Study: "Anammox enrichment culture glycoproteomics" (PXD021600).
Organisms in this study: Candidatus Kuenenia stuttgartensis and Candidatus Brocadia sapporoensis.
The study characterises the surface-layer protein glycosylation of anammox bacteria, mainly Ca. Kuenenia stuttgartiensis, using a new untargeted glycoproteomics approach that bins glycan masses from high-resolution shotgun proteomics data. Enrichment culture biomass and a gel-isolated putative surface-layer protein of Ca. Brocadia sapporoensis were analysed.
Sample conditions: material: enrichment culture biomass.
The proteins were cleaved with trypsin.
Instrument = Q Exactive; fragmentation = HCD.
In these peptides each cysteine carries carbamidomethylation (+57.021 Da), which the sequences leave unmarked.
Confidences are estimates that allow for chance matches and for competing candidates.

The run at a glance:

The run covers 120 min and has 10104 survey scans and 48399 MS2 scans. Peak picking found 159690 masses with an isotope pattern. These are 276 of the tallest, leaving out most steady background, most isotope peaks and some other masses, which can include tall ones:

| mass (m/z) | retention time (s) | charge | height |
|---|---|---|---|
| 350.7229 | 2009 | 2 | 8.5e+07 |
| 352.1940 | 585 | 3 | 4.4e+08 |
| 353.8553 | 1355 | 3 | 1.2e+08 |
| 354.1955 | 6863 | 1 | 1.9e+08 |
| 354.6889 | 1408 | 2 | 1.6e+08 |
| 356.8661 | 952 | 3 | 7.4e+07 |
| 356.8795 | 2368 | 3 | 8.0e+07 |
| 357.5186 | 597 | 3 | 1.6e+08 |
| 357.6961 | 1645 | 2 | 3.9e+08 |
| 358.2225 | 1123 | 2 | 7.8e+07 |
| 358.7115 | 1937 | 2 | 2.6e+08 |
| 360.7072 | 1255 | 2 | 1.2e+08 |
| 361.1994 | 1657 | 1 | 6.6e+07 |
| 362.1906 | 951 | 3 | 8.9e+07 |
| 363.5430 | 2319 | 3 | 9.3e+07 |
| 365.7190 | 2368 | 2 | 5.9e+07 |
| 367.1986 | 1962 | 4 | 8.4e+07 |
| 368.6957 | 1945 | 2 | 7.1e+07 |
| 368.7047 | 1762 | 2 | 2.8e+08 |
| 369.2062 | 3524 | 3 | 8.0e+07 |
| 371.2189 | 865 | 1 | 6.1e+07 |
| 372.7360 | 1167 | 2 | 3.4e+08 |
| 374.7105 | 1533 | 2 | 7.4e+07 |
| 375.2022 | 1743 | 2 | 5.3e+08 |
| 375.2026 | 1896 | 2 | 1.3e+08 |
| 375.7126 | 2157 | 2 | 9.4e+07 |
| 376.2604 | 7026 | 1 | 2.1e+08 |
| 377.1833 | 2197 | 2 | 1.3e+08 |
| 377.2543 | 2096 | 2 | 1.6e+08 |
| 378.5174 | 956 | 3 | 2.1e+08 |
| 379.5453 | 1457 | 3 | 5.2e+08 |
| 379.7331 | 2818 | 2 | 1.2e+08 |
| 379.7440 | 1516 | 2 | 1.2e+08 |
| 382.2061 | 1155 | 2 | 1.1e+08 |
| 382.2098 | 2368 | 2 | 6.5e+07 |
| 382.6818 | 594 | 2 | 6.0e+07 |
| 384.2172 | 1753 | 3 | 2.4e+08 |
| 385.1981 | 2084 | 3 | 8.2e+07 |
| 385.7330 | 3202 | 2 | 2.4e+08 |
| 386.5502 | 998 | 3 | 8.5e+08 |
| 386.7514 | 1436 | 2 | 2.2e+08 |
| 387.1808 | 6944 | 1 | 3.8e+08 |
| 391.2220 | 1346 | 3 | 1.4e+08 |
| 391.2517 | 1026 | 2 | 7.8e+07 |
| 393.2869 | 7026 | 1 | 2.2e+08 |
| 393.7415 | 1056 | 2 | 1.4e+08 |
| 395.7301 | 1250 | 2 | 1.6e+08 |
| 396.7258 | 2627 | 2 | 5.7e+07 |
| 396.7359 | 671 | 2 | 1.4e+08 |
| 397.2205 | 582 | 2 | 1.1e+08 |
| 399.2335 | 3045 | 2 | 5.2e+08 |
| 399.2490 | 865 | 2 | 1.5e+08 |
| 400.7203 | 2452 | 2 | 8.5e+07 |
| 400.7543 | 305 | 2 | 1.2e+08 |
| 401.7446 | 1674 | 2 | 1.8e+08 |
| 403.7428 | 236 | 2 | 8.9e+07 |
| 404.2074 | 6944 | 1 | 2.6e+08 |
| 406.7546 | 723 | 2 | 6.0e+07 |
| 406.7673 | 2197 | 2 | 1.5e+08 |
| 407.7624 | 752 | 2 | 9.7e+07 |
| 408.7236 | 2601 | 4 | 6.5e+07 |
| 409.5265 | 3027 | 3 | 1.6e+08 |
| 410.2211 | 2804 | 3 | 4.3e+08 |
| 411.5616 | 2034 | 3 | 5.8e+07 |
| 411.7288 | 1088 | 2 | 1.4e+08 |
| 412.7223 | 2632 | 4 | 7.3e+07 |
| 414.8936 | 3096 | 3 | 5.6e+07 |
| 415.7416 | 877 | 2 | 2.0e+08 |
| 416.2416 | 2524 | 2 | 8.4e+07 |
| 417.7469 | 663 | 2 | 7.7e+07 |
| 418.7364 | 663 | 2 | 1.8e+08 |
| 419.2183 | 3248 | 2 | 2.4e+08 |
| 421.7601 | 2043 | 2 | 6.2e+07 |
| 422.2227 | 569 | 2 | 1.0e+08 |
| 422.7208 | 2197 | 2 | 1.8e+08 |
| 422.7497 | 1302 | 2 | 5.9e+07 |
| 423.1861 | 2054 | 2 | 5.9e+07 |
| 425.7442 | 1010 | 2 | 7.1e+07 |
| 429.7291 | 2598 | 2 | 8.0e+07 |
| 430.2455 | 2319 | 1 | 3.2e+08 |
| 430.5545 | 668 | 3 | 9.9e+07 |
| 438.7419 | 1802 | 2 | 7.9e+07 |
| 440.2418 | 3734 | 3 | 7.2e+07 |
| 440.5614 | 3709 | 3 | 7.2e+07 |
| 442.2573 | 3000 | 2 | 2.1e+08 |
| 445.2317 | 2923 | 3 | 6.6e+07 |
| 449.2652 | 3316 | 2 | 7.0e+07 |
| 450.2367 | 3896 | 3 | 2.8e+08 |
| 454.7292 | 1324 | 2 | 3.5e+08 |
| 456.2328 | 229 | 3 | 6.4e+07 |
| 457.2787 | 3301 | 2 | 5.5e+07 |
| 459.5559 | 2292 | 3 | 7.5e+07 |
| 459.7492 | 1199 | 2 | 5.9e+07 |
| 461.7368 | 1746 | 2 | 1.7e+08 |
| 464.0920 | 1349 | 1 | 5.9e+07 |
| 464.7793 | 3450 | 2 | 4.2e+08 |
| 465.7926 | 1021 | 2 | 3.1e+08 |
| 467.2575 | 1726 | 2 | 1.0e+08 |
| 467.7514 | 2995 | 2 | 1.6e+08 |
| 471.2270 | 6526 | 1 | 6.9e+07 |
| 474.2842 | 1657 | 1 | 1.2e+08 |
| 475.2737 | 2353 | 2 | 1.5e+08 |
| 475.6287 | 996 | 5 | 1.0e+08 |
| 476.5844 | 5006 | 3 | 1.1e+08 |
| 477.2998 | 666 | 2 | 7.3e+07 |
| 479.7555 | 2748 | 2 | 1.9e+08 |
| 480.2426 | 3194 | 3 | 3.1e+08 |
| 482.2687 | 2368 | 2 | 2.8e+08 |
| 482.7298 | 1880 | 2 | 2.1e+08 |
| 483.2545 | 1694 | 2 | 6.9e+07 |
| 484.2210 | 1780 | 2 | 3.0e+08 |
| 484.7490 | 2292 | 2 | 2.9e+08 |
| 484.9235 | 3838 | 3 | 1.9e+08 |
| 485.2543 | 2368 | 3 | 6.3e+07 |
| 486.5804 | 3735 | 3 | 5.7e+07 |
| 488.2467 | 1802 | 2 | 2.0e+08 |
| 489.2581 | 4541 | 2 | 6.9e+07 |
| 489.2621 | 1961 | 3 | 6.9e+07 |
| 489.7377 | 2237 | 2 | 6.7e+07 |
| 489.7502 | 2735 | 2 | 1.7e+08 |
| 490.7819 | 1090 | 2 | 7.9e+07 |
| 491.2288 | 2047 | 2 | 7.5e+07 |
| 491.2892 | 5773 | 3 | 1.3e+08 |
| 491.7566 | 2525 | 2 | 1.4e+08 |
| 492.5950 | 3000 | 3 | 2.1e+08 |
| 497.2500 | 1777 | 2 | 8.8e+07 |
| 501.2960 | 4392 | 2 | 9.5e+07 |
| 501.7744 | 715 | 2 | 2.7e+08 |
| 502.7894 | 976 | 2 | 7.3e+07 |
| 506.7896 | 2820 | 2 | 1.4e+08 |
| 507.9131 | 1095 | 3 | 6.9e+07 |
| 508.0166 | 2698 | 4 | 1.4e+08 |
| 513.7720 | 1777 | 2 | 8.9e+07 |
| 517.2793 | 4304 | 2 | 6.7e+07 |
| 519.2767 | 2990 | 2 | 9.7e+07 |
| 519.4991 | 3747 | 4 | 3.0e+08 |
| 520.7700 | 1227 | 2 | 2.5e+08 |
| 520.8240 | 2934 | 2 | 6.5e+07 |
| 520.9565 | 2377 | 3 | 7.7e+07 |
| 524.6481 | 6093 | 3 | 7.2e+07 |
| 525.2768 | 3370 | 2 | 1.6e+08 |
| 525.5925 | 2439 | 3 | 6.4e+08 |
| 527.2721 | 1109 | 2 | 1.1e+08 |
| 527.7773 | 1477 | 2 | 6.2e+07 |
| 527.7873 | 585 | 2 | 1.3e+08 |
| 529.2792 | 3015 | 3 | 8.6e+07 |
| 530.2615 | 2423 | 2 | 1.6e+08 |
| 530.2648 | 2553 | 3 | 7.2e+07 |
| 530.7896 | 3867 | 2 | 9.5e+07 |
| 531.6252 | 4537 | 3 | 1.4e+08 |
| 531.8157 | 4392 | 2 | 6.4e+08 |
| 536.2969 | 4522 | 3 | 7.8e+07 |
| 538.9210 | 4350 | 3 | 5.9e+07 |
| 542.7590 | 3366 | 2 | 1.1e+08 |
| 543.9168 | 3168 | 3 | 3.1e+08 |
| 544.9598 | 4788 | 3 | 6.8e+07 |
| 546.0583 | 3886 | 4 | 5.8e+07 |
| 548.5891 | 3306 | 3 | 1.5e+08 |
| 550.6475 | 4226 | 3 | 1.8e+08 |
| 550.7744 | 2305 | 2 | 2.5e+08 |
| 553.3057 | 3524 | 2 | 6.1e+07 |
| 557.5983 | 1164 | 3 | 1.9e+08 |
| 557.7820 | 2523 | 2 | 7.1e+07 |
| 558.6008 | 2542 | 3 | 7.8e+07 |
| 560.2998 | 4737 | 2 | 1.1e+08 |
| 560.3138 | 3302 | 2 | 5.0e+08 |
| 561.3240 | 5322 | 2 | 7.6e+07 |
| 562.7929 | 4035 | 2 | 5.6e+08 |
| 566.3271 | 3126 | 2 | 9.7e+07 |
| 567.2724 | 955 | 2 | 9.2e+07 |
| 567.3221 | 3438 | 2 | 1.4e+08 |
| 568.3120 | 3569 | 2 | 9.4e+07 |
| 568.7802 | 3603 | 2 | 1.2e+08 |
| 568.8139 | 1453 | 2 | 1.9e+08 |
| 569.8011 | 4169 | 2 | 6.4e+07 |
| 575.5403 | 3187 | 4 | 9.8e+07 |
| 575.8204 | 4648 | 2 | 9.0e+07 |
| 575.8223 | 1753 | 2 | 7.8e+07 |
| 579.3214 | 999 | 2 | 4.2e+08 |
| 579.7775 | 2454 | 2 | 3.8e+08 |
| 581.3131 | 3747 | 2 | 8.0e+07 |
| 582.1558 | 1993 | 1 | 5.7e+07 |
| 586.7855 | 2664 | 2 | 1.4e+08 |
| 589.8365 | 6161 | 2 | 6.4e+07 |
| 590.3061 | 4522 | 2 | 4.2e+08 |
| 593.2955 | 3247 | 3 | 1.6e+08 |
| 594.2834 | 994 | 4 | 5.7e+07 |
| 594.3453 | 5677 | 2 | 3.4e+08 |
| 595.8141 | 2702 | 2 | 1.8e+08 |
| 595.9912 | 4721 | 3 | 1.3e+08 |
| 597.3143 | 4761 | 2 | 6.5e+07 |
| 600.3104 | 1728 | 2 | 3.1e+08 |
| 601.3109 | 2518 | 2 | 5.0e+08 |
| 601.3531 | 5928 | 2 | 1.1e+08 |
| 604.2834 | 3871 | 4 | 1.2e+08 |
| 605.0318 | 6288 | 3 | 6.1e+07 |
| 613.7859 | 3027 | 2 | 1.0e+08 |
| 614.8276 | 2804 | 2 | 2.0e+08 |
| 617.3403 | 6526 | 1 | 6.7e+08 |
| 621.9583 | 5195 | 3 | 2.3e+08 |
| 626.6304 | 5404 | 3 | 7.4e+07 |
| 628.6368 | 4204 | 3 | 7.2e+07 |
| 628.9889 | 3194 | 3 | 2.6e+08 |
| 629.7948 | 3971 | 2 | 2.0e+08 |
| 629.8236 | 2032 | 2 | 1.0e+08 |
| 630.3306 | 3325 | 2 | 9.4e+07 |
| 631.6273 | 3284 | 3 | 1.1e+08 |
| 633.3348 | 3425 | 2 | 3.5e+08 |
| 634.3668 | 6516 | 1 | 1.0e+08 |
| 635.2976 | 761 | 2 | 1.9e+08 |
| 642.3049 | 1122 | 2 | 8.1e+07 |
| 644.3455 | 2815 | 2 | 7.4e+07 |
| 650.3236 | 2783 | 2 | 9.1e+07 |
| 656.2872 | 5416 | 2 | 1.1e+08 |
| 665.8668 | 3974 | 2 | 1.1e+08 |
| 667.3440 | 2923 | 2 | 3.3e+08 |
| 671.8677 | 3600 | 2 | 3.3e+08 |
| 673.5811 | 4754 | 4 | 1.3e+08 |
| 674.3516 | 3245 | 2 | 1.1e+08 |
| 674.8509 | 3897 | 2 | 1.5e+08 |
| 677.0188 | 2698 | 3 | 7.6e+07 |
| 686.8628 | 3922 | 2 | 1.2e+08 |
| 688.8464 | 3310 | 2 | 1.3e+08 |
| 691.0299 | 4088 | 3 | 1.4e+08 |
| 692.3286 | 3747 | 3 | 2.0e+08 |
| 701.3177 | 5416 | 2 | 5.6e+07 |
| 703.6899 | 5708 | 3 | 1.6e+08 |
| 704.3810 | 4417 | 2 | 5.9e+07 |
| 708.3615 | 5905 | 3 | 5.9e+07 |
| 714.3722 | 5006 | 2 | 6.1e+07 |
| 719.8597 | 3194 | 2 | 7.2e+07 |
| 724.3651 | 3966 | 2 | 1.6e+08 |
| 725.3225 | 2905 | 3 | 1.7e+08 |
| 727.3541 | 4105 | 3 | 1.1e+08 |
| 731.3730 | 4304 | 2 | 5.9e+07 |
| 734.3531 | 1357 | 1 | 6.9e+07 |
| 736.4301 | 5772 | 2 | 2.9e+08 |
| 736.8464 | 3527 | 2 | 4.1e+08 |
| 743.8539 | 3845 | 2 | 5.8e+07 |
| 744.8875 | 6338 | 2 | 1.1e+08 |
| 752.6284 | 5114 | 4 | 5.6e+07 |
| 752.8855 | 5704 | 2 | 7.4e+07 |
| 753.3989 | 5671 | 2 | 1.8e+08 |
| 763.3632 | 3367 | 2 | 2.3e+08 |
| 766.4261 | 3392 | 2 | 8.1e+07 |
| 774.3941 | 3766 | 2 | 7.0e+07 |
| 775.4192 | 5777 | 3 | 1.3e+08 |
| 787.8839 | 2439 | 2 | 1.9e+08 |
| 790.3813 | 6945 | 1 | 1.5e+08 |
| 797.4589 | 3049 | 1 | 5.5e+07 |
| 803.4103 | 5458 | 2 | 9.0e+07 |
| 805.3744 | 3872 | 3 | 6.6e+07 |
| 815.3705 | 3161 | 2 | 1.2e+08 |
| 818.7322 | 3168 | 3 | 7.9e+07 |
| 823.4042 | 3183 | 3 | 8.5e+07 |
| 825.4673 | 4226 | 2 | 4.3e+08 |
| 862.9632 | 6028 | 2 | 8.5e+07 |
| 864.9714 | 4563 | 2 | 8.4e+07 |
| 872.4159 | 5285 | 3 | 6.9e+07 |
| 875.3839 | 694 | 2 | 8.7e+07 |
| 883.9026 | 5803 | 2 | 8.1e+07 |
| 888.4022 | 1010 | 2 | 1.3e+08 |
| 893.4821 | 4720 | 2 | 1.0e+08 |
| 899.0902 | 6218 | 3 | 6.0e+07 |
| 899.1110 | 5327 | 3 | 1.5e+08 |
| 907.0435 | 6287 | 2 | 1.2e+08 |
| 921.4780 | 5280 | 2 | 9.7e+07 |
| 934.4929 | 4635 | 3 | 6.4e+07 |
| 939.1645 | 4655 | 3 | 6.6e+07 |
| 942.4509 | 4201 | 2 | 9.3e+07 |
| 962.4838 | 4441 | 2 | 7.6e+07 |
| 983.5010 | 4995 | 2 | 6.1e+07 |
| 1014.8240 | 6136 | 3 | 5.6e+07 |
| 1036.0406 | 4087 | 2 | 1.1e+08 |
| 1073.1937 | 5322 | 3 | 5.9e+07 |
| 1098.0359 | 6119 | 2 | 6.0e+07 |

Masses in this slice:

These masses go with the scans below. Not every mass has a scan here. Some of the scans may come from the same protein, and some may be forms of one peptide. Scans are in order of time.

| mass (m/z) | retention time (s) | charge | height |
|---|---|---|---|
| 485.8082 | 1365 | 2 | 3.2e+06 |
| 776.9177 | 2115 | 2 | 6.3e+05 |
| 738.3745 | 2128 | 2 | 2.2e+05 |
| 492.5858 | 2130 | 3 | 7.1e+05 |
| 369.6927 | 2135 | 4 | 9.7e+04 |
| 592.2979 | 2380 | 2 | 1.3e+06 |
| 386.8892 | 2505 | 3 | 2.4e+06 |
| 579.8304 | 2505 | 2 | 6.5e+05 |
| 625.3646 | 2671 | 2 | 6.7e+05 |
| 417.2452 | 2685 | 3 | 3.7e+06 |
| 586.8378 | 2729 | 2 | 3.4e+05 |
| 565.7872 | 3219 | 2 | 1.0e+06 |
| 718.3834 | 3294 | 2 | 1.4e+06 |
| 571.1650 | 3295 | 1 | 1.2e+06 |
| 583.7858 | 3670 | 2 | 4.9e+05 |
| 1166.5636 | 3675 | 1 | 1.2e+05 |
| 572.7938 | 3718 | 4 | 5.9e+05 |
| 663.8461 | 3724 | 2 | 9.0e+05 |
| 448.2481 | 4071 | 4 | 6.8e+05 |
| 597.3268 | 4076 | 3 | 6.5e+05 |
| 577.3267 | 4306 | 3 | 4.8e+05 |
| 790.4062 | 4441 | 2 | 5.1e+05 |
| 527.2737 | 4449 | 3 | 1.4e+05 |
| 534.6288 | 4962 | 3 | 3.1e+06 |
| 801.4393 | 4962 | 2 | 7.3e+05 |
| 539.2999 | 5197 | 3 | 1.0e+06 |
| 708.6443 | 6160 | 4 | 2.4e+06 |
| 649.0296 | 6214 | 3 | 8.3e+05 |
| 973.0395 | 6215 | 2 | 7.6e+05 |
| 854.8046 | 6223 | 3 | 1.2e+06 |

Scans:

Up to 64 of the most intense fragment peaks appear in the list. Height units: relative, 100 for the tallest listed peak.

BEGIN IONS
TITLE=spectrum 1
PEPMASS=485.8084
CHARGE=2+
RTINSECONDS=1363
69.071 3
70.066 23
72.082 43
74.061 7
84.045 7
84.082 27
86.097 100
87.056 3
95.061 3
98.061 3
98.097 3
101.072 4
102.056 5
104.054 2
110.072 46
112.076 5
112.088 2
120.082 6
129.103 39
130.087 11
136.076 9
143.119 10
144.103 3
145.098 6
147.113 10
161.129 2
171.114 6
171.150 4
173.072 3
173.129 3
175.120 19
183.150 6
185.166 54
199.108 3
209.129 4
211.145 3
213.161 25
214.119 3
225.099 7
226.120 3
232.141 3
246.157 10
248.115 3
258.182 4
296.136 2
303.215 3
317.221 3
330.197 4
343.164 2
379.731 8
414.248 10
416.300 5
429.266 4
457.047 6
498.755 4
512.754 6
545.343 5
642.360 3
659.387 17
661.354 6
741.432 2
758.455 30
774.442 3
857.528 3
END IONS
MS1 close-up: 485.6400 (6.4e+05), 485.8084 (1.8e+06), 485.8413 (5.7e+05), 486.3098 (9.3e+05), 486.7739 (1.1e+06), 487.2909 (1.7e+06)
Annotated peaks:
V immonium	72.082
E-H2O immonium	84.045
K-NH3 immonium	84.082
L/I immonium	86.097
N immonium	87.056
E immonium	102.056
R-NH3 immonium	112.088
y1+	175.120
a2+	185.166
b2+	213.161
int VN	214.119
y2+	303.215
y5++	330.197
int VNE	343.164
y6++	379.731
y3+	416.300
y7++	429.266
y4+	545.343
y5-NH3+	642.360
y5+	659.387
y6-NH3+	741.432
y6+	758.455
y7+	857.528
Assignment: LVVNEIKR (99%)
Protein: Trigger factor (tig, Q1PW16, Kuenenia stuttgartiensis)

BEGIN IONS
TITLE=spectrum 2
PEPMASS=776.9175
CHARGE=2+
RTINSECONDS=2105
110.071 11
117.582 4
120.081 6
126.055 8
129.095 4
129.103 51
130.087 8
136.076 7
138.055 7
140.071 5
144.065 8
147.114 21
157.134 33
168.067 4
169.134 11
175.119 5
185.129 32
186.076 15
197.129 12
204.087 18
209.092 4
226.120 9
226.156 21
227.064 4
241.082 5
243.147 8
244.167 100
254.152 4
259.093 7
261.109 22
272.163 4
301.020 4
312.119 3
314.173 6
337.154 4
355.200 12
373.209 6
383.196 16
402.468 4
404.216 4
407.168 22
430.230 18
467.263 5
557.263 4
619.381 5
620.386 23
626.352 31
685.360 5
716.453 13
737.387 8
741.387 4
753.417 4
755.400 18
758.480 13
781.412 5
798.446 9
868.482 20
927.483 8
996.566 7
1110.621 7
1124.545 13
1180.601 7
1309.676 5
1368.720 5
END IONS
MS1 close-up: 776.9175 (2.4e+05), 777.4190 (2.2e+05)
Annotated peaks:
y1-H2O+	129.103
y1-NH3+	130.087
y1+	147.114
a2+	157.134
int PV-CO	169.134
b2+	185.129
int PV	197.129
y2-H2O+	226.156
int EE-H2O	241.082
int NK	243.147
y2+	244.167
int PVG	254.152
int EE	259.093
b3+	314.173
y3-H2O+	355.200
y3+	373.209
int EPVG	383.196
y4+	430.230
b5+	557.263
y6+	626.352
b6+	685.360
y7-H2O+	737.387
y13++	741.387
y7+	755.400
b7-NH3+	781.412
b7+	798.446
y8+	868.482
b8+	927.483
y9+	996.566
y10+	1110.621
b12+	1309.676
y12+	1368.720
Assignment: ALEENKIEPVGEPK (99%)
Protein: Trigger factor (tig, Q1PW16, Kuenenia stuttgartiensis)

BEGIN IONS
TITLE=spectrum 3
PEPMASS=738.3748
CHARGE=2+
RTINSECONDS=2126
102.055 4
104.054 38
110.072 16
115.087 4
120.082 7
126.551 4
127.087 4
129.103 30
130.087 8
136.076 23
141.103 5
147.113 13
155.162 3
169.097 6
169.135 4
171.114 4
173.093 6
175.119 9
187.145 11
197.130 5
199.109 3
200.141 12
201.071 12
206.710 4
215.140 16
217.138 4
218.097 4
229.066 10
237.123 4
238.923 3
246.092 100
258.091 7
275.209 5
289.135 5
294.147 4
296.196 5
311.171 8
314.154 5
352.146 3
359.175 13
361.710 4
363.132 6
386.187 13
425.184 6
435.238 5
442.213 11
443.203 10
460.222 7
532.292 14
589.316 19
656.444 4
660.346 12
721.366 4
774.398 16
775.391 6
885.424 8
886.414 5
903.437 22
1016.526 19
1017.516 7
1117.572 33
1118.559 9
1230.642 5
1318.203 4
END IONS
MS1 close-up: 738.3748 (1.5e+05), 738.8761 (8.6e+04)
Annotated peaks:
E immonium	102.055
M immonium	104.054
y1-H2O+	129.103
y1-NH3+	130.087
y1+	147.113
int IT-CO	187.145
int IT-H2O	197.130
int IT	215.140
a2+	218.097
b2-NH3+	229.066
b2+	246.092
int PC	258.091
y2+	275.209
int CK	289.135
b3+	359.175
int PCK	386.187
y3+	435.238
b4-H2O+	442.213
b4-NH3+	443.203
b4+	460.222
y4+	532.292
y5+	589.316
y6+	660.346
y7+	774.398
y8-H2O+	885.424
y8-NH3+	886.414
y8+	903.437
y9+	1016.526
y10+	1117.572
y11+	1230.642
Assignment: MNITIENAGPCKK (99%)
Protein: Trigger factor (tig, Q1PW16, Kuenenia stuttgartiensis)

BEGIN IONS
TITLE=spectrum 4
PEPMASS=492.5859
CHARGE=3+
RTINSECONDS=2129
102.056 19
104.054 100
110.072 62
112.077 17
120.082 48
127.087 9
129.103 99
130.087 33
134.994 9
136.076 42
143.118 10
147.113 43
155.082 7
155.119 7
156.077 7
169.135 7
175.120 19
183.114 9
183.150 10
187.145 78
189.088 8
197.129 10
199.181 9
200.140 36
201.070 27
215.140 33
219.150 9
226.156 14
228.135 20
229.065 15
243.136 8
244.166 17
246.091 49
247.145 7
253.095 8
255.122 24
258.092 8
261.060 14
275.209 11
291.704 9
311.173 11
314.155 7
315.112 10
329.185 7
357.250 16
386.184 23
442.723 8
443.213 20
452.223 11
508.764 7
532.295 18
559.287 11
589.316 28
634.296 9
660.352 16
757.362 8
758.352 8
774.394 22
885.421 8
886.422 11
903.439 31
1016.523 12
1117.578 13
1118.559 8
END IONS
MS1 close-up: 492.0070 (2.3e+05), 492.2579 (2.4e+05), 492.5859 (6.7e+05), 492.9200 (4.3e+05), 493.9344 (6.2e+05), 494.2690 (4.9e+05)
Same neutral mass as scan 3, in a different charge state and at about the same time. Shared peaks include scan 3's y2+, y4+, y5+, y6+, y7+, y8+, y9+ and y10+.
Annotated peaks:
E immonium	102.056
M immonium	104.054
y1-H2O+	129.103
y1-NH3+	130.087
y1+	147.113
b2-NH3+	229.065
b2+	246.091
y2+	275.209
int NIT-H2O	311.173
int GPC	315.112
int NIT	329.185
int PCK	386.184
y8-H2O++	443.213
y8++	452.223
y9++	508.764
y4+	532.295
y10++	559.287
y5+	589.316
y6+	660.352
y7-NH3+	757.362
y7+	774.394
y8-H2O+	885.421
y8+	903.439
y9+	1016.523
y10+	1117.578
Assignment: MNITIENAGPCKK (99%)
Protein: Trigger factor (tig, Q1PW16, Kuenenia stuttgartiensis)

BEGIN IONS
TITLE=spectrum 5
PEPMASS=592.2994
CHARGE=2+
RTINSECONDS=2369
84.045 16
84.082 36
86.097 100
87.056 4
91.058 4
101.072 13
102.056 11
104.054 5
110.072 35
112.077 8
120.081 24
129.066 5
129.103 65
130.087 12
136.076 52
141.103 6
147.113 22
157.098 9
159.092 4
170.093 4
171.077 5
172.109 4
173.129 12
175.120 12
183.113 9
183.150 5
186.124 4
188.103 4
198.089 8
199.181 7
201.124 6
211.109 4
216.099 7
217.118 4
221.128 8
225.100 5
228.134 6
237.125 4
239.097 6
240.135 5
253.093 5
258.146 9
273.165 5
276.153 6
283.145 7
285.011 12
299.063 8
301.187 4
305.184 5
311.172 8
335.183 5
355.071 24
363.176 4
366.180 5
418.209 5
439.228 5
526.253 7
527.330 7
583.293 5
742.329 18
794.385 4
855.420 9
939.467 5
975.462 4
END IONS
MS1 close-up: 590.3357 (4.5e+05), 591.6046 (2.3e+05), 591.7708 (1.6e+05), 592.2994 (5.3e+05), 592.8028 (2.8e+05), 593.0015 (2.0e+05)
Annotated peaks:
E-H2O immonium	84.045
K-NH3 immonium	84.082
L/I immonium	86.097
a1+	101.072
E immonium	102.056
y1-H2O+	129.103
y1-NH3+	130.087
Y immonium	136.076
y1+	147.113
a2+	188.103
b2-H2O+	198.089
b2+	216.099
y2-H2O+	258.146
y2+	276.153
a3+	301.187
b3-H2O+	311.172
y4+	526.253
precursor-H2O++	583.293
y6+	742.329
y7+	855.420
Assignment: QSLISESYEK (99%)
Protein: Trigger factor (tig, Q1PW16, Kuenenia stuttgartiensis)

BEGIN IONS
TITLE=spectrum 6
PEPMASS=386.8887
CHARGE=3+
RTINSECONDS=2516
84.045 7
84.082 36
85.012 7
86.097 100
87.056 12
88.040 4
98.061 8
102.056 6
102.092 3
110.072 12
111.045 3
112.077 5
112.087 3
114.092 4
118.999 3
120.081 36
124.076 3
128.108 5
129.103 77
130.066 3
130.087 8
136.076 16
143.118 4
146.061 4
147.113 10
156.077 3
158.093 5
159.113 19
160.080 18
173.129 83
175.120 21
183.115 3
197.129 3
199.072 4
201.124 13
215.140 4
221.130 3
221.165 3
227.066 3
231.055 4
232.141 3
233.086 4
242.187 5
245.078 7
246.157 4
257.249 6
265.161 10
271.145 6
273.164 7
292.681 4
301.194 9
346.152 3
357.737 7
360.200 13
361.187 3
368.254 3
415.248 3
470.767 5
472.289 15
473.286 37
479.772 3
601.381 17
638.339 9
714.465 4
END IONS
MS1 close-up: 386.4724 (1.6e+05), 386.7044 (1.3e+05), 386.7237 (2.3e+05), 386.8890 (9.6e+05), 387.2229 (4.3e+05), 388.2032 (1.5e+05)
Annotated peaks:
E-H2O immonium	84.045
K-NH3 immonium	84.082
L/I immonium	86.097
N immonium	87.056
D immonium	88.040
E immonium	102.056
R-NH3 immonium	112.087
y1-NH3+	158.093
a2+	173.129
y1+	175.120
b2-H2O+	183.115
b2+	201.124
int ED-H2O	227.066
int LK	242.187
int ED	245.078
y2+	246.157
y5-NH3++	292.681
y5++	301.194
y6++	357.737
y3+	360.200
y7++	415.248
y8-H2O++	470.767
y4+	473.286
y8++	479.772
y5+	601.381
y6+	714.465
Assignment: SLEDLKLNAR (99%)
Protein: Trigger factor (tig, Q1PW16, Kuenenia stuttgartiensis)

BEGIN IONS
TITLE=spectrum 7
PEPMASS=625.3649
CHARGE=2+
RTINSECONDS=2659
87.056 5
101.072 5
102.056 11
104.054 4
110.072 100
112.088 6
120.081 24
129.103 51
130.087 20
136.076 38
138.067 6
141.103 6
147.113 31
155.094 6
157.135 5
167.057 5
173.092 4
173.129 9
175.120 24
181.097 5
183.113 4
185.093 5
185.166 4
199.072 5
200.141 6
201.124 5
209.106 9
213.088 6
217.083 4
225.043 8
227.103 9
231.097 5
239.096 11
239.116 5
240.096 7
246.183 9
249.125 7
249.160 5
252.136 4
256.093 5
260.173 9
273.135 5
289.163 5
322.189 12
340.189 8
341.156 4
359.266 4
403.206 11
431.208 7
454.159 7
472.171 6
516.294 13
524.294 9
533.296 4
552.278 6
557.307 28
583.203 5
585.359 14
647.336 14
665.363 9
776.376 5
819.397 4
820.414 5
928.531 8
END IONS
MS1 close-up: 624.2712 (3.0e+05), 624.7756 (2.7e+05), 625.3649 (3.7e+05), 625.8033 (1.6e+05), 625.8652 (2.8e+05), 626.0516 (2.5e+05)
Annotated peaks:
E immonium	102.056
H immonium	110.072
y1-H2O+	129.103
y1-NH3+	130.087
y1+	147.113
a2+	157.135
y2+	246.183
b3+	322.189
int EIP	340.189
y3+	359.266
y9-H2O++	524.294
y9++	533.296
b5+	552.278
y5+	585.359
b6+	665.363
y8+	928.531
Assignment: IAHTEIPELVK (99%)
Protein: Trigger factor (tig, Q1PW16, Kuenenia stuttgartiensis)

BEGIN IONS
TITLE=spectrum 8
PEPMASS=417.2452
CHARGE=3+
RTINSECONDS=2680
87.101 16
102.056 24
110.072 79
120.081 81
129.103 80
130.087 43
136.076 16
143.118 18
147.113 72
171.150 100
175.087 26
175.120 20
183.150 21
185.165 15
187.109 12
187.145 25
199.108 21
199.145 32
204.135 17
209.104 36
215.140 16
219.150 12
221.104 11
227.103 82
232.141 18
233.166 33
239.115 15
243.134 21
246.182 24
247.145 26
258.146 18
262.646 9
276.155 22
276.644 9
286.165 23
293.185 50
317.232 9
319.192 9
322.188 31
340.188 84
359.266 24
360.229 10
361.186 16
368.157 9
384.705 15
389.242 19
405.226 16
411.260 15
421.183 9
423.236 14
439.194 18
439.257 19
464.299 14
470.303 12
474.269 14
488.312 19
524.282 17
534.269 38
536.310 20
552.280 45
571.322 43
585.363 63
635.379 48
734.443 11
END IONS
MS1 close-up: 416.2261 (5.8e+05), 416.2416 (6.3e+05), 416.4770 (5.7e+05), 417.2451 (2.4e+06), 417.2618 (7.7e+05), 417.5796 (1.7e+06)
Same neutral mass as scan 7, at another charge and at about the same time. Recurring here: that scan's b3+, b5+, y1+, y2+, y3+ and y5+.
Annotated peaks:
E immonium	102.056
H immonium	110.072
y1-H2O+	129.103
y1-NH3+	130.087
y1+	147.113
y2+	246.182
b5++	276.644
y5++	293.185
b3+	322.188
int EIP	340.188
y3+	359.266
int HTE	368.157
b4-H2O+	405.226
b4+	423.236
int AHTE	439.194
int PELV	439.257
y4-H2O+	470.303
y4+	488.312
a5+	524.282
b5-H2O+	534.269
b5+	552.280
y5+	585.363
Assignment: IAHTEIPELVK (99%)
Protein: Trigger factor (tig, Q1PW16, Kuenenia stuttgartiensis)

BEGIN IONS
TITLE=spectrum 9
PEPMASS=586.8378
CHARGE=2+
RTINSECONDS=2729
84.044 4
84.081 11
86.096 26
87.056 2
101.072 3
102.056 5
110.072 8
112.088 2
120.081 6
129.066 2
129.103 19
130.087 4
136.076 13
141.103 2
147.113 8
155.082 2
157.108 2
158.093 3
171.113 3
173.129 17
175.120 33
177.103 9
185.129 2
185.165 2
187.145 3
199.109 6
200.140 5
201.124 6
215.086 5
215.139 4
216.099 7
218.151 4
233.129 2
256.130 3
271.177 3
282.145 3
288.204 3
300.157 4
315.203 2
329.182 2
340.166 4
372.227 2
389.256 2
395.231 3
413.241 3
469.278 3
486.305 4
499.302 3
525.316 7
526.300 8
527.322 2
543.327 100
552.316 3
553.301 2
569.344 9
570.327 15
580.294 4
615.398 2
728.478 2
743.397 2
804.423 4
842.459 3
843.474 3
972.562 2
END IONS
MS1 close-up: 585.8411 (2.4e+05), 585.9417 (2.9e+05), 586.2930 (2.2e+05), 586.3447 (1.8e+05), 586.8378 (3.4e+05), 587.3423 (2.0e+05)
Annotated peaks: no ion series assigned
Assignment: unidentified

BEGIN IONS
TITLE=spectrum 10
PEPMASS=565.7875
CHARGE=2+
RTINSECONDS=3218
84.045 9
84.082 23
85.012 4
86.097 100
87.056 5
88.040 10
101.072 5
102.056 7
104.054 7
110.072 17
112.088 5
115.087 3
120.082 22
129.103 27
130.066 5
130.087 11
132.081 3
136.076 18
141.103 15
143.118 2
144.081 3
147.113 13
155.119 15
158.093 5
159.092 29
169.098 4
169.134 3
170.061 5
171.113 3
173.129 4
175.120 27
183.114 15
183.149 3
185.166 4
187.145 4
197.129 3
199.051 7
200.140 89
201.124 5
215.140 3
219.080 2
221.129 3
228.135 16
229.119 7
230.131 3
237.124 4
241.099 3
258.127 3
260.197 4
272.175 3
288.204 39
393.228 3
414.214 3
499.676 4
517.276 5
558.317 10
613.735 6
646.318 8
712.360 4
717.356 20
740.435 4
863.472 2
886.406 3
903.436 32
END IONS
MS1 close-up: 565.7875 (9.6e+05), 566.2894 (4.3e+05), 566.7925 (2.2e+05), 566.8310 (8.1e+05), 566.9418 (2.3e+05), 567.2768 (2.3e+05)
Annotated peaks:
E-H2O immonium	84.045
L/I immonium	86.097
a1+	87.056
D immonium	88.040
E immonium	102.056
R-NH3 immonium	112.088
y1-NH3+	158.093
W immonium	159.092
y1+	175.120
a2+	200.140
int DL-CO	201.124
b2+	228.135
int DL	229.119
int WA-CO	230.131
int WA	258.127
y2+	288.204
b3+	414.214
y4+	517.276
y5+	646.318
y6+	717.356
y7-NH3+	886.406
y7+	903.436
Assignment: NIWAENDLR (99%)
Protein: Trigger factor (tig, Q1PW16, Kuenenia stuttgartiensis)

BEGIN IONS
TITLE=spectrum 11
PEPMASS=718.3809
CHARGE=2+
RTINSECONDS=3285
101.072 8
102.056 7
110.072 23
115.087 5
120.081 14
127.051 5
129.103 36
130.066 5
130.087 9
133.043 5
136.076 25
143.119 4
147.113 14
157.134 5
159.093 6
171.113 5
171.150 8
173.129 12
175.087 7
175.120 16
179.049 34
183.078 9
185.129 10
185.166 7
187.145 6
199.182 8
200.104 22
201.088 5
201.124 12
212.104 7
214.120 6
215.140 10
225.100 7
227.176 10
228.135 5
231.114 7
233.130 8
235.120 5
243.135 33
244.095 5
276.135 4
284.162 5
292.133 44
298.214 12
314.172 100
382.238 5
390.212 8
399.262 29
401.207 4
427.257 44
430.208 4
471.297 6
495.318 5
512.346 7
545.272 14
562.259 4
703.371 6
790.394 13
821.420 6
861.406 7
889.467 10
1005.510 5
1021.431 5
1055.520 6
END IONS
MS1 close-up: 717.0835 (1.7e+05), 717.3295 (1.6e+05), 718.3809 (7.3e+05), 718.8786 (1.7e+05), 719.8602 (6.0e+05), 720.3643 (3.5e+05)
Annotated peaks:
Q immonium	101.072
E immonium	102.056
F immonium	120.081
y1-H2O+	129.103
y1-NH3+	130.087
y1+	147.113
b2-NH3+	183.078
b2+	200.104
y3-H2O+	401.207
b4-H2O+	430.208
y7+	703.371
y9+	889.467
Assignment: AQFTVVSGGGIEE(me)K (20%) / AQFTVVSGGGIE(me)EK (20%)
The site of the modification is ambiguous.
Protein: Trigger factor (tig, Q1PW16, Kuenenia stuttgartiensis), if the peptide is right

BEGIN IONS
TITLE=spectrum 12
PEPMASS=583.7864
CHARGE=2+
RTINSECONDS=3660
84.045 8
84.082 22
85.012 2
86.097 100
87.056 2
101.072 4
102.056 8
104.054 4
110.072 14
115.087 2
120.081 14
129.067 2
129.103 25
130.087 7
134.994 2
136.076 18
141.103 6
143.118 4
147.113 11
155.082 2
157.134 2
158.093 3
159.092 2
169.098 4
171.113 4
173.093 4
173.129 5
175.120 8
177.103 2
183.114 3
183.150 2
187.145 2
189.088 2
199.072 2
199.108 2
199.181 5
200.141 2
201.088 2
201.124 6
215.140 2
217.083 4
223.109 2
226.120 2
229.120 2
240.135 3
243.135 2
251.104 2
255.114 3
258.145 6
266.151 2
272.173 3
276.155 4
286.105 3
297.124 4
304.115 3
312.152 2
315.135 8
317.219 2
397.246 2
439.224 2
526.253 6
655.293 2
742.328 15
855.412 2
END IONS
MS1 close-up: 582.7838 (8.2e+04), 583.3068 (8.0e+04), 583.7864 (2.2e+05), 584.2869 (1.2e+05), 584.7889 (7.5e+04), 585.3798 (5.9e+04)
Relative to scan 5, this peptide measures about 17.03 Da lighter. The peaks in common include that scan's y1+, y2+, y4+, y6+ and y7+. Shifted by that mass: scan 5's b2+ to 199.072.
Annotated peaks:
a1+	84.045
K-NH3 immonium	84.082
L/I immonium	86.097
Q immonium	101.072
E immonium	102.056
y1-H2O+	129.103
y1-NH3+	130.087
Y immonium	136.076
y1+	147.113
int SL-CO	173.129
int SL-H2O	183.114
int SE-CO	189.088
b2+	199.072
int SL	201.124
int SE	217.083
int SY-CO	223.109
int SY	251.104
y2-H2O+	258.145
y2+	276.155
int SES-H2O	286.105
int SES	304.115
b3+	312.152
y3+	439.224
y4+	526.253
y5+	655.293
y6+	742.328
y7+	855.412
Assignment: (pyro)-QSLISESYEK (99%)
Protein: Trigger factor (tig, Q1PW16, Kuenenia stuttgartiensis)

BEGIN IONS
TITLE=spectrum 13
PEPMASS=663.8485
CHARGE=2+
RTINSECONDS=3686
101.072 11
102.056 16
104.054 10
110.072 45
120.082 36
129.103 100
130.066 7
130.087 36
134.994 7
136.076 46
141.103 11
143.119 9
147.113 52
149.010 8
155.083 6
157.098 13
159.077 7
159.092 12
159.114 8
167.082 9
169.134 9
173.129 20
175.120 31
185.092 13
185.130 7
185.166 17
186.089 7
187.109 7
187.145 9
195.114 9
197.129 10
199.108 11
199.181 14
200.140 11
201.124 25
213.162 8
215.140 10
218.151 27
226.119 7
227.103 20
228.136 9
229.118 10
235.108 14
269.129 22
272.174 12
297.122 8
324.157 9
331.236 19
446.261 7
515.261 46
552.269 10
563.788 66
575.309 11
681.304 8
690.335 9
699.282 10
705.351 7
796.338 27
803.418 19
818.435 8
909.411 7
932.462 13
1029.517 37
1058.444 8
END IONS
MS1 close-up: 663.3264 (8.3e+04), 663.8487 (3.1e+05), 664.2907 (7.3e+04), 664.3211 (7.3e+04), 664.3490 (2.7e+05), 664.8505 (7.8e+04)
Annotated peaks:
E immonium	102.056
y1-H2O+	129.103
y1-NH3+	130.087
y1+	147.113
a2+	173.129
y2-H2O+	200.140
b2+	201.124
y2+	218.151
int PPE	324.157
y3+	331.236
y4+	446.261
y9++	515.261
int PPEID	552.269
y10++	563.788
y5+	575.309
y6+	690.335
int PEIDED	699.282
y7+	803.418
y8+	932.462
y9+	1029.517
Assignment: LSPPEIDEDLAK (99%)
Protein: Trigger factor (tig, Q1PW16, Kuenenia stuttgartiensis)

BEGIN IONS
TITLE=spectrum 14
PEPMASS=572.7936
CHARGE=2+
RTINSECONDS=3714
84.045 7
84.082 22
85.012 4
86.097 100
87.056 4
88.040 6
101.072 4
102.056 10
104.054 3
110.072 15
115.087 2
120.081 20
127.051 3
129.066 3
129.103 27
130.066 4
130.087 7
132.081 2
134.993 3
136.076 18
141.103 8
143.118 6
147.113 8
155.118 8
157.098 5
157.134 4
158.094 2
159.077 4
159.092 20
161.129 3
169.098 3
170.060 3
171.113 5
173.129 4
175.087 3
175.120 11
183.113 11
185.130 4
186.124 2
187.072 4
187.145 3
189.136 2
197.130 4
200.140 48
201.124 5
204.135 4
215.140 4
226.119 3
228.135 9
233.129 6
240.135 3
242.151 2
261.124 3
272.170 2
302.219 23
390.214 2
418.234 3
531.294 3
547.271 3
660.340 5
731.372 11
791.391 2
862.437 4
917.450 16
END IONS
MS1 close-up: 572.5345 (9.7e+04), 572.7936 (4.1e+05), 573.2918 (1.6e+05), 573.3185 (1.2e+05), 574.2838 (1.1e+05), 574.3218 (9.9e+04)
Relative to scan 10, the neutral mass is about 14.01 Da heavier. The peaks in common include that scan's b2+. Shifted by that mass: that scan's y1+ to 189.136, y2+ to 302.219, y4+ to 531.294, y5+ to 660.340, y6+ to 731.372.
Annotated peaks:
E-H2O immonium	84.045
L/I immonium	86.097
a1+	87.056
D immonium	88.040
E immonium	102.056
W immonium	159.092
y1+	189.136
a2+	200.140
b2+	228.135
y2+	302.219
y4+	531.294
y5+	660.340
y6+	731.372
y7+	917.450
Assignment: NIWAENDLR(me) (55%) / NIWAEND(me)LR (15%)
The site of the modification is ambiguous.
Protein: Trigger factor (tig, Q1PW16, Kuenenia stuttgartiensis), if the peptide is right

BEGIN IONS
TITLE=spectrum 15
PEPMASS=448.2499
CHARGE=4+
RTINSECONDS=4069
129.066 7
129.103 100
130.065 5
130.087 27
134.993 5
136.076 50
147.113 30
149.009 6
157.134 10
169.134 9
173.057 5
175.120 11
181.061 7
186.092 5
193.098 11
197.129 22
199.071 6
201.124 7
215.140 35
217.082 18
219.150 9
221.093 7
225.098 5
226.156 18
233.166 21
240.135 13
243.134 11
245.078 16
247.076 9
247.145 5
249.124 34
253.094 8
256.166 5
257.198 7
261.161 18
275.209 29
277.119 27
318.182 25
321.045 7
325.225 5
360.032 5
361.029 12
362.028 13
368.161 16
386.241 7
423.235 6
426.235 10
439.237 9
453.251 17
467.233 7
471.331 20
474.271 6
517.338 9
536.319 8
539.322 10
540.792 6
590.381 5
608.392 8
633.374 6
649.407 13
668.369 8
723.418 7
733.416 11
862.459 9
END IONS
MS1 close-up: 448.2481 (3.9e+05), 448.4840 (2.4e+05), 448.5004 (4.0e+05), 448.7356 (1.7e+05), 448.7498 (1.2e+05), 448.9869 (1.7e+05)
Annotated peaks:
y1-H2O+	129.103
y1-NH3+	130.087
y1+	147.113
a2+	249.124
y2-H2O+	257.198
y2+	275.209
b2+	277.119
y3-H2O+	386.241
int PKEA	426.235
y4+	517.338
int PKEAI	539.322
int PKEAIE	668.369
y6+	733.416
y7+	862.459
Assignment: FEIPKEAIESELEKK (90%)
Protein: Trigger factor (tig, Q1PW16, Kuenenia stuttgartiensis)

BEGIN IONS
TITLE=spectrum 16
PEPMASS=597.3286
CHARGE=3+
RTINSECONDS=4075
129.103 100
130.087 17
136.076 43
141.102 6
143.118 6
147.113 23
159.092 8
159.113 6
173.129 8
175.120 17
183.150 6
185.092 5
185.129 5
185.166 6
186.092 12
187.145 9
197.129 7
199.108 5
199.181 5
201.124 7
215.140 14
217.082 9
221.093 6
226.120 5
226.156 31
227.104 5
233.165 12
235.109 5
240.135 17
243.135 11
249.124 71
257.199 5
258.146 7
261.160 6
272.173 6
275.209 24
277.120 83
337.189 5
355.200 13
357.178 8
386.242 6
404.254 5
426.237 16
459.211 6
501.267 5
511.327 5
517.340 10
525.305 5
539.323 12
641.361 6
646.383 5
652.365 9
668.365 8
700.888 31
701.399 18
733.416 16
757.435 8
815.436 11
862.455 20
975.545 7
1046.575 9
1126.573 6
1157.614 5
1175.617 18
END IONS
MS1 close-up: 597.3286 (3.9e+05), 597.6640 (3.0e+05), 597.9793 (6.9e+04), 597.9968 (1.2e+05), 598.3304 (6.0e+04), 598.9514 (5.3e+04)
The same neutral mass as scan 15, in a different charge state and at about the same time. Shared peaks include scan 15's b2+, y1+, y2+, y4+, y6+ and y7+.
Annotated peaks:
y1-H2O+	129.103
y1-NH3+	130.087
y1+	147.113
int AI	185.129
int EI-CO	215.140
int ES	217.082
int PK	226.156
int KE-H2O	240.135
int EI	243.135
a2+	249.124
y2-H2O+	257.199
int KE	258.146
y2+	275.209
b2+	277.120
int PKE-H2O	337.189
int PKE	355.200
y3-H2O+	386.242
y3+	404.254
int PKEA	426.237
int IESE	459.211
y4+	517.340
int PKEAI	539.323
y5+	646.383
y11++	652.365
int PKEAIE	668.365
y12++	700.888
y6+	733.416
y13++	757.435
b7+	815.436
y7+	862.455
y8+	975.545
y9+	1046.575
b10-H2O+	1126.573
y10-H2O+	1157.614
y10+	1175.617
Assignment: FEIPKEAIESELEKK (99%)
Protein: Trigger factor (tig, Q1PW16, Kuenenia stuttgartiensis)

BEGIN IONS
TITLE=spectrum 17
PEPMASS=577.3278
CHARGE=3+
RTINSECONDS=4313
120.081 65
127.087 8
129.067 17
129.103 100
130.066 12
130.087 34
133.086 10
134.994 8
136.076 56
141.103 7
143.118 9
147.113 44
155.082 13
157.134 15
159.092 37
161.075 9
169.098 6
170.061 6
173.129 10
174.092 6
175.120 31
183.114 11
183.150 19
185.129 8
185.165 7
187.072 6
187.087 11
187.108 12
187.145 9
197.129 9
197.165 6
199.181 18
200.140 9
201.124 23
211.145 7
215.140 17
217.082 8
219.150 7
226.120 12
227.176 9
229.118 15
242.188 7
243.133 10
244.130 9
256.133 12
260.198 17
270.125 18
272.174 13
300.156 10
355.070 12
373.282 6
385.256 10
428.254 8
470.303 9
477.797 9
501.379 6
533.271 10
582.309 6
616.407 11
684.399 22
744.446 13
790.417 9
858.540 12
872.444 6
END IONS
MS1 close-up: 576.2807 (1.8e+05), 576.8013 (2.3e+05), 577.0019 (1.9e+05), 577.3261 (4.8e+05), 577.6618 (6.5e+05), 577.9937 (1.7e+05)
Annotated peaks:
y1-H2O+	129.103
y1-NH3+	130.087
y1+	147.113
b2-NH3+	183.114
y3++	187.145
b2+	200.140
y2-H2O+	242.188
y2+	260.198
y3+	373.282
b4+	428.254
y4+	501.379
y5+	616.407
y7+	858.540
b8+	872.444
Assignment: KAIDVSEEEIDKLLK (99%)
Protein: Trigger factor (tig, Q1PW16, Kuenenia stuttgartiensis)

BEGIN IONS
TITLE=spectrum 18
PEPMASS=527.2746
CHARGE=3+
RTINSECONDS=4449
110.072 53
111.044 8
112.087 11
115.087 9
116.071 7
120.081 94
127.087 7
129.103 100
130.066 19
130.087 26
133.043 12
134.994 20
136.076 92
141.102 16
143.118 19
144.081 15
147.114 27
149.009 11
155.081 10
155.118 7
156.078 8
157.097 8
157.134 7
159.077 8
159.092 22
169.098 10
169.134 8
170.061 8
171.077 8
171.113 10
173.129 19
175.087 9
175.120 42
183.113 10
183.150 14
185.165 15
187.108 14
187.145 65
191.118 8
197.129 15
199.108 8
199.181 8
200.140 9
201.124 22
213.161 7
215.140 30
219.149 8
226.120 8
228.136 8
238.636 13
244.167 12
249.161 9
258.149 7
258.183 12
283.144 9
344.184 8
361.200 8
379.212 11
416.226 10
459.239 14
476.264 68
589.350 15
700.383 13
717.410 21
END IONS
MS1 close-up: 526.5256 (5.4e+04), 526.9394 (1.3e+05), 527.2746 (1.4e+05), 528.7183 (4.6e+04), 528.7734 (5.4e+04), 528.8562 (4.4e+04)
Annotated peaks:
R-NH3 immonium	112.087
F immonium	120.081
C(cam) immonium	133.043
y1+	175.120
a2+	187.145
b2-H2O+	197.129
b2+	215.140
y4++	238.636
b3+	344.184
y3-H2O+	361.200
y3+	379.212
y4-NH3+	459.239
y4+	476.264
y5+	589.350
y6-NH3+	700.383
y6+	717.410
Assignment: TLEACSTVQLPGFR isolated at M+1 (99%)
Protein: Trigger factor (tig, Q1PW16, Kuenenia stuttgartiensis)

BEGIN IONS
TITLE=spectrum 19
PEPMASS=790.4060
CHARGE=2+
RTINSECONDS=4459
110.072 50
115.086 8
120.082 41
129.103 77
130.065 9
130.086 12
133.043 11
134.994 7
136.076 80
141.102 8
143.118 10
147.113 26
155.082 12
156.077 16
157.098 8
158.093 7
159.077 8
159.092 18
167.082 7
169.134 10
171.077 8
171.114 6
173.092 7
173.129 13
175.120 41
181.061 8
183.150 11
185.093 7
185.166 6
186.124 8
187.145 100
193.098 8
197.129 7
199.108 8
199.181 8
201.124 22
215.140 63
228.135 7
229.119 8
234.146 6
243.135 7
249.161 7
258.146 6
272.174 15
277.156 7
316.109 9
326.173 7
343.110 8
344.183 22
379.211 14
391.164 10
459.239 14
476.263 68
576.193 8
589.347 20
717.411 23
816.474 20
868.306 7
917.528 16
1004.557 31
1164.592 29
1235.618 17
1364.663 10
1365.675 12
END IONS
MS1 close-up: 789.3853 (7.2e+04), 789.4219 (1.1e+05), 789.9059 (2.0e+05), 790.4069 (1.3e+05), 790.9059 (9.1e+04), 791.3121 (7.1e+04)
Annotated peaks:
F immonium	120.082
C(cam) immonium	133.043
int PG	155.082
y1-NH3+	158.093
int TV-CO	173.129
y1+	175.120
a2+	187.145
b2-H2O+	197.129
int TV	201.124
b2+	215.140
int VQ	228.135
int LE	243.135
b3-H2O+	326.173
b3+	344.183
y3+	379.211
y4-NH3+	459.239
y4+	476.263
y5+	589.347
y6+	717.411
y7+	816.474
y8+	917.528
y9+	1004.557
y10+	1164.592
y11+	1235.618
y12+	1364.663
y12+ isotope	1365.675
Assignment: TLEACSTVQLPGFR isolated at M+1 (99%)
Protein: Trigger factor (tig, Q1PW16, Kuenenia stuttgartiensis)

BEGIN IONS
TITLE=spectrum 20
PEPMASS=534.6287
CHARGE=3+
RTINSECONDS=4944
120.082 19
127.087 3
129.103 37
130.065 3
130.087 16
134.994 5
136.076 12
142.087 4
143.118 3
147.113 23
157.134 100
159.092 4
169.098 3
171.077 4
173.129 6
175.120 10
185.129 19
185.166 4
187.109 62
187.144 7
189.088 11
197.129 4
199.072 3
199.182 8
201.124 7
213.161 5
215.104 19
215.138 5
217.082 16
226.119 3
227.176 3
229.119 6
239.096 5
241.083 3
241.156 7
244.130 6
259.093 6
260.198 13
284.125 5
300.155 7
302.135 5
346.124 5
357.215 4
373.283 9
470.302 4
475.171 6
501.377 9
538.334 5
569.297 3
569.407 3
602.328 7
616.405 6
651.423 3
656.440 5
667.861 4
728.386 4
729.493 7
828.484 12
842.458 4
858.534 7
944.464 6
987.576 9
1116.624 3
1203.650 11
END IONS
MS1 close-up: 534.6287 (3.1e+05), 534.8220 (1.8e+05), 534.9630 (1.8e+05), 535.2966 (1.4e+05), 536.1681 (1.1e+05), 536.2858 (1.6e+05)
Against scan 17, the neutral mass is about 128.10 Da lighter. The peaks in common include that scan's y1+, y2+, y3+, y3++, y4+, y5+ and y7+. Moved by the same mass: scan 17's b4+ to 300.155 (b3+ here).
Annotated peaks:
y1-H2O+	129.103
y1-NH3+	130.087
y1+	147.113
a2+	157.134
int VS-H2O	169.098
b2+	185.129
int VS	187.109
y3++	187.144
int SE-CO	189.088
int SE-H2O	199.072
int LL-CO	199.182
int ID-CO	201.124
int DV	215.104
int SE	217.082
int LL	227.176
int ID	229.119
int EE-H2O	241.083
int DK	244.130
int EE	259.093
y2+	260.198
int DVS-H2O	284.125
b3+	300.155
int DVS	302.135
int SEE	346.124
int IDK	357.215
y3+	373.283
int IDKL	470.302
int SEEE	475.171
y4+	501.377
y10++	602.328
y5+	616.405
b13++	728.386
y6+	729.493
y7+	858.534
y8+	987.576
y9+	1116.624
y10+	1203.650
Assignment: AIDVSEEEIDKLLK (99%)
Protein: Trigger factor (tig, Q1PW16, Kuenenia stuttgartiensis)

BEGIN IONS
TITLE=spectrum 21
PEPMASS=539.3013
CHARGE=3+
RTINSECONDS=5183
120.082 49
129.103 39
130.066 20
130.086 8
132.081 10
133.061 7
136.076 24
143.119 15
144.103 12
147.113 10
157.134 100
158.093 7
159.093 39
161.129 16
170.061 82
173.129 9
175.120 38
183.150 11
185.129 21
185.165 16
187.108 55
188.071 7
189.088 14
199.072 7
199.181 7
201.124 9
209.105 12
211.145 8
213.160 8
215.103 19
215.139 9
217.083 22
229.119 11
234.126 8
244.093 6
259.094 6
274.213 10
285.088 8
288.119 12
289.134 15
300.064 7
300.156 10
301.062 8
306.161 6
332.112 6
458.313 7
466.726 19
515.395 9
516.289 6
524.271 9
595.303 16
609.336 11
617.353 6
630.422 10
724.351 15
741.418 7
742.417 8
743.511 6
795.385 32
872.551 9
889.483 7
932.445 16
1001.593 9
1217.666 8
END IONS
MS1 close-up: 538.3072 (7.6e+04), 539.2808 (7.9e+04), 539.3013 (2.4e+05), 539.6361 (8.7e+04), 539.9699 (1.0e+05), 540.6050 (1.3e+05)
Relative to scan 20, the neutral mass is about 14.02 Da heavier. Recurring here: that scan's b2+ and b3+. Moved by the same mass: scan 20's y1+ to 161.129, y2+ to 274.213, y4+ to 515.395, y5+ to 630.422, y6+ to 743.511.
Annotated peaks:
y1-H2O+	143.119
y1-NH3+	144.103
a2+	157.134
y1+	161.129
b2+	185.129
y2+	274.213
b3+	300.156
y4+	515.395
y10++	609.336
y5+	630.422
y6+	743.511
y7+	872.551
y8+	1001.593
y10+	1217.666
Assignment: AIDVSEEEIDKLLK(me) (60%) / AIDVSEEEIDK(me)LLK (10%)
The site of the modification is ambiguous.
Protein: Trigger factor (tig, Q1PW16, Kuenenia stuttgartiensis), if the peptide is right

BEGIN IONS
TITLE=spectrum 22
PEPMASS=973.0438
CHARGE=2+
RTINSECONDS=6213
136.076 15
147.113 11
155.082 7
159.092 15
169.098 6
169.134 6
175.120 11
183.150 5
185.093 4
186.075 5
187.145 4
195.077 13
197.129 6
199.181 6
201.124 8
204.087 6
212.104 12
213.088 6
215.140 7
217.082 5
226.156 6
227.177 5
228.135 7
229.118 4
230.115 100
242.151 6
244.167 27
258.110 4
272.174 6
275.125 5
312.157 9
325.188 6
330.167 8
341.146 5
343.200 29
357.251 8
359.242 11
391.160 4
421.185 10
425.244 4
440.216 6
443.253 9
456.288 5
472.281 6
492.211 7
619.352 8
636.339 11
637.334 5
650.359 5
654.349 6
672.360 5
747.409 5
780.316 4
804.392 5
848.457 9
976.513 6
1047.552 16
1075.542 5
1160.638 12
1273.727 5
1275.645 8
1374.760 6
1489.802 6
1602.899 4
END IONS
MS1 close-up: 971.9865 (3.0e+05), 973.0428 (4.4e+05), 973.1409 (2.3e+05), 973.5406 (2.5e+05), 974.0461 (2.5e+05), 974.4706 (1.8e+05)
Annotated peaks:
y1+	147.113
int TL-CO	187.145
int TL-H2O	197.129
int IL-CO	199.181
int LD-CO	201.124
b2-H2O+	212.104
b2-NH3+	213.088
int TL	215.140
int DT	217.082
y2-H2O+	226.156
int IL	227.177
int LD	229.118
b2+	230.115
int QI	242.151
y2+	244.167
int LDT-H2O	312.157
b3-H2O+	325.188
int LDT	330.167
b3+	343.200
y3+	357.251
int ILDT	443.253
b4+	456.288
y4+	472.281
int TQFD	492.211
y5+	619.352
b6-H2O+	654.349
b6+	672.360
y6+	747.409
y7+	848.457
y8+	976.513
y9+	1047.552
y10+	1160.638
y11+	1273.727
y12+	1374.760
y13+	1489.802
y14+	1602.899
Assignment: TQILDTLLAQTQFDLPK (99%)
Protein: Trigger factor (tig, Q1PW16, Kuenenia stuttgartiensis)

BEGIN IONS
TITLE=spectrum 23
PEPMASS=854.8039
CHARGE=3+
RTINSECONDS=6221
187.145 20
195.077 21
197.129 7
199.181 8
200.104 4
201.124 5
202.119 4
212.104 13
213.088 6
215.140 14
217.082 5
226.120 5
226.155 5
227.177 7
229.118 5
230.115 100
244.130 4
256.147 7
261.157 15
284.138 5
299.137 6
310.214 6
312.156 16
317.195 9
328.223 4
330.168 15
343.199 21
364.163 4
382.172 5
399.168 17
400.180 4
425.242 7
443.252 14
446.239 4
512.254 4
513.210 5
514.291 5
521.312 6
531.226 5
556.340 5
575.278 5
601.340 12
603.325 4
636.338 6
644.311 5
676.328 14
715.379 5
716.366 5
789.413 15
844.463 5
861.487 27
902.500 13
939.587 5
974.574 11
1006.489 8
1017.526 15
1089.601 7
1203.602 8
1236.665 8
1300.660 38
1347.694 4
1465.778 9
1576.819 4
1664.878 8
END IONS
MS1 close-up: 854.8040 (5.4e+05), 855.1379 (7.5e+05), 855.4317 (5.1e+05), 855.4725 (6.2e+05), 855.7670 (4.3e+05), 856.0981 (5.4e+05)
Compared with scan 22, the neutral mass is about 617.32 Da heavier. Recurring here: scan 22's b2+ and b3+. Moved by the same mass: scan 22's y2+ to 861.487 (y7+ here), y3+ to 974.574 (y8+ here), y4+ to 1089.601 (y9+ here), y5+ to 1236.665 (y10+ here), y7+ to 1465.778 (y12+ here).
Annotated peaks:
a2+	202.119
b2-H2O+	212.104
b2-NH3+	213.088
b2+	230.115
y2-NH3+	244.130
y2+	261.157
int TLL-H2O	310.214
int LDT-H2O	312.156
int TLL	328.223
int LDT	330.168
b3+	343.199
int ILDT	443.252
y4+	521.312
int PKDFI	601.340
y5+	636.338
int PKDFIN	715.379
y7-NH3+	844.463
y7+	861.487
y8+	974.574
y9+	1089.601
y10+	1236.665
y11-NH3+	1347.694
y12+	1465.778
y13-NH3+	1576.819
y14+	1664.878
Assignment: TQILDTLLAQTQFDLPKDFINK (99%)
Protein: Trigger factor (tig, Q1PW16, Kuenenia stuttgartiensis)

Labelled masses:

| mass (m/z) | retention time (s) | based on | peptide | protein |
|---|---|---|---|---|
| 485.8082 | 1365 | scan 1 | LVVNEIKR | tig |
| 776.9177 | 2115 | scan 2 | ALEENKIEPVGEPK | tig |
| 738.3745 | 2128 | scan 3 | MNITIENAGPCKK | tig |
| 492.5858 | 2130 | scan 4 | MNITIENAGPCKK | tig |
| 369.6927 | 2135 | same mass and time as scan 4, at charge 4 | MNITIENAGPCKK | tig |
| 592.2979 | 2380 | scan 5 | QSLISESYEK | tig |
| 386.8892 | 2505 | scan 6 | SLEDLKLNAR | tig |
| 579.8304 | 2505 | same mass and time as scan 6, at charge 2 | SLEDLKLNAR | tig |
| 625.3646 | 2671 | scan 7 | IAHTEIPELVK | tig |
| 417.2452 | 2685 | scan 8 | IAHTEIPELVK | tig |
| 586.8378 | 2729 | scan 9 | not assigned | - |
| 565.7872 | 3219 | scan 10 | NIWAENDLR | tig |
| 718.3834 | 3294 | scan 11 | AQFTVVSGGGIEE(me)K (only a guess) | tig, if the peptide is right |
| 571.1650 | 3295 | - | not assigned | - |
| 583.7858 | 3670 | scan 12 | (pyro)-QSLISESYEK | tig |
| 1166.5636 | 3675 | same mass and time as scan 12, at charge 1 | (pyro)-QSLISESYEK | tig |
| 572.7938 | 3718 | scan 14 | NIWAENDLR(me) (uncertain) | tig, if the peptide is right |
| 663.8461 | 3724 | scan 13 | LSPPEIDEDLAK | tig |
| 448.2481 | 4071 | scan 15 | FEIPKEAIESELEKK | tig |
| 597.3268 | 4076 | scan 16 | FEIPKEAIESELEKK | tig |
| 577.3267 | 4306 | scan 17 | KAIDVSEEEIDKLLK | tig |
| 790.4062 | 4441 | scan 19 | TLEACSTVQLPGFR isolated at M+1 | tig |
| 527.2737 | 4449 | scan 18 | TLEACSTVQLPGFR isolated at M+1 | tig |
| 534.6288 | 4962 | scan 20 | AIDVSEEEIDKLLK | tig |
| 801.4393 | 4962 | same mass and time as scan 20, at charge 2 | AIDVSEEEIDKLLK | tig |
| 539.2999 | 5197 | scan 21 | AIDVSEEEIDKLLK(me) (uncertain) | tig, if the peptide is right |
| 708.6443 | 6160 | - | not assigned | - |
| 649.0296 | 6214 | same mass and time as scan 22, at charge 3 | TQILDTLLAQTQFDLPK | tig |
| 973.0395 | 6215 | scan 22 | TQILDTLLAQTQFDLPK | tig |
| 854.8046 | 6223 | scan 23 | TQILDTLLAQTQFDLPKDFINK | tig |

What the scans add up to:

- Scans 1, 2, 3, 4, 5, 6, 7, 8, 10, 12, 13, 15, 16, 17, 18, 19, 20, 22 and 23: 14 peptides of Trigger factor (tig, Q1PW16, Kuenenia stuttgartiensis). These scans cover residues 1-13, 17-45, 68-91, 132-146, 198-208, 243-262, 268-277 and 285-315 of its 435 residues. Scans 11, 14 and 21 may belong here too.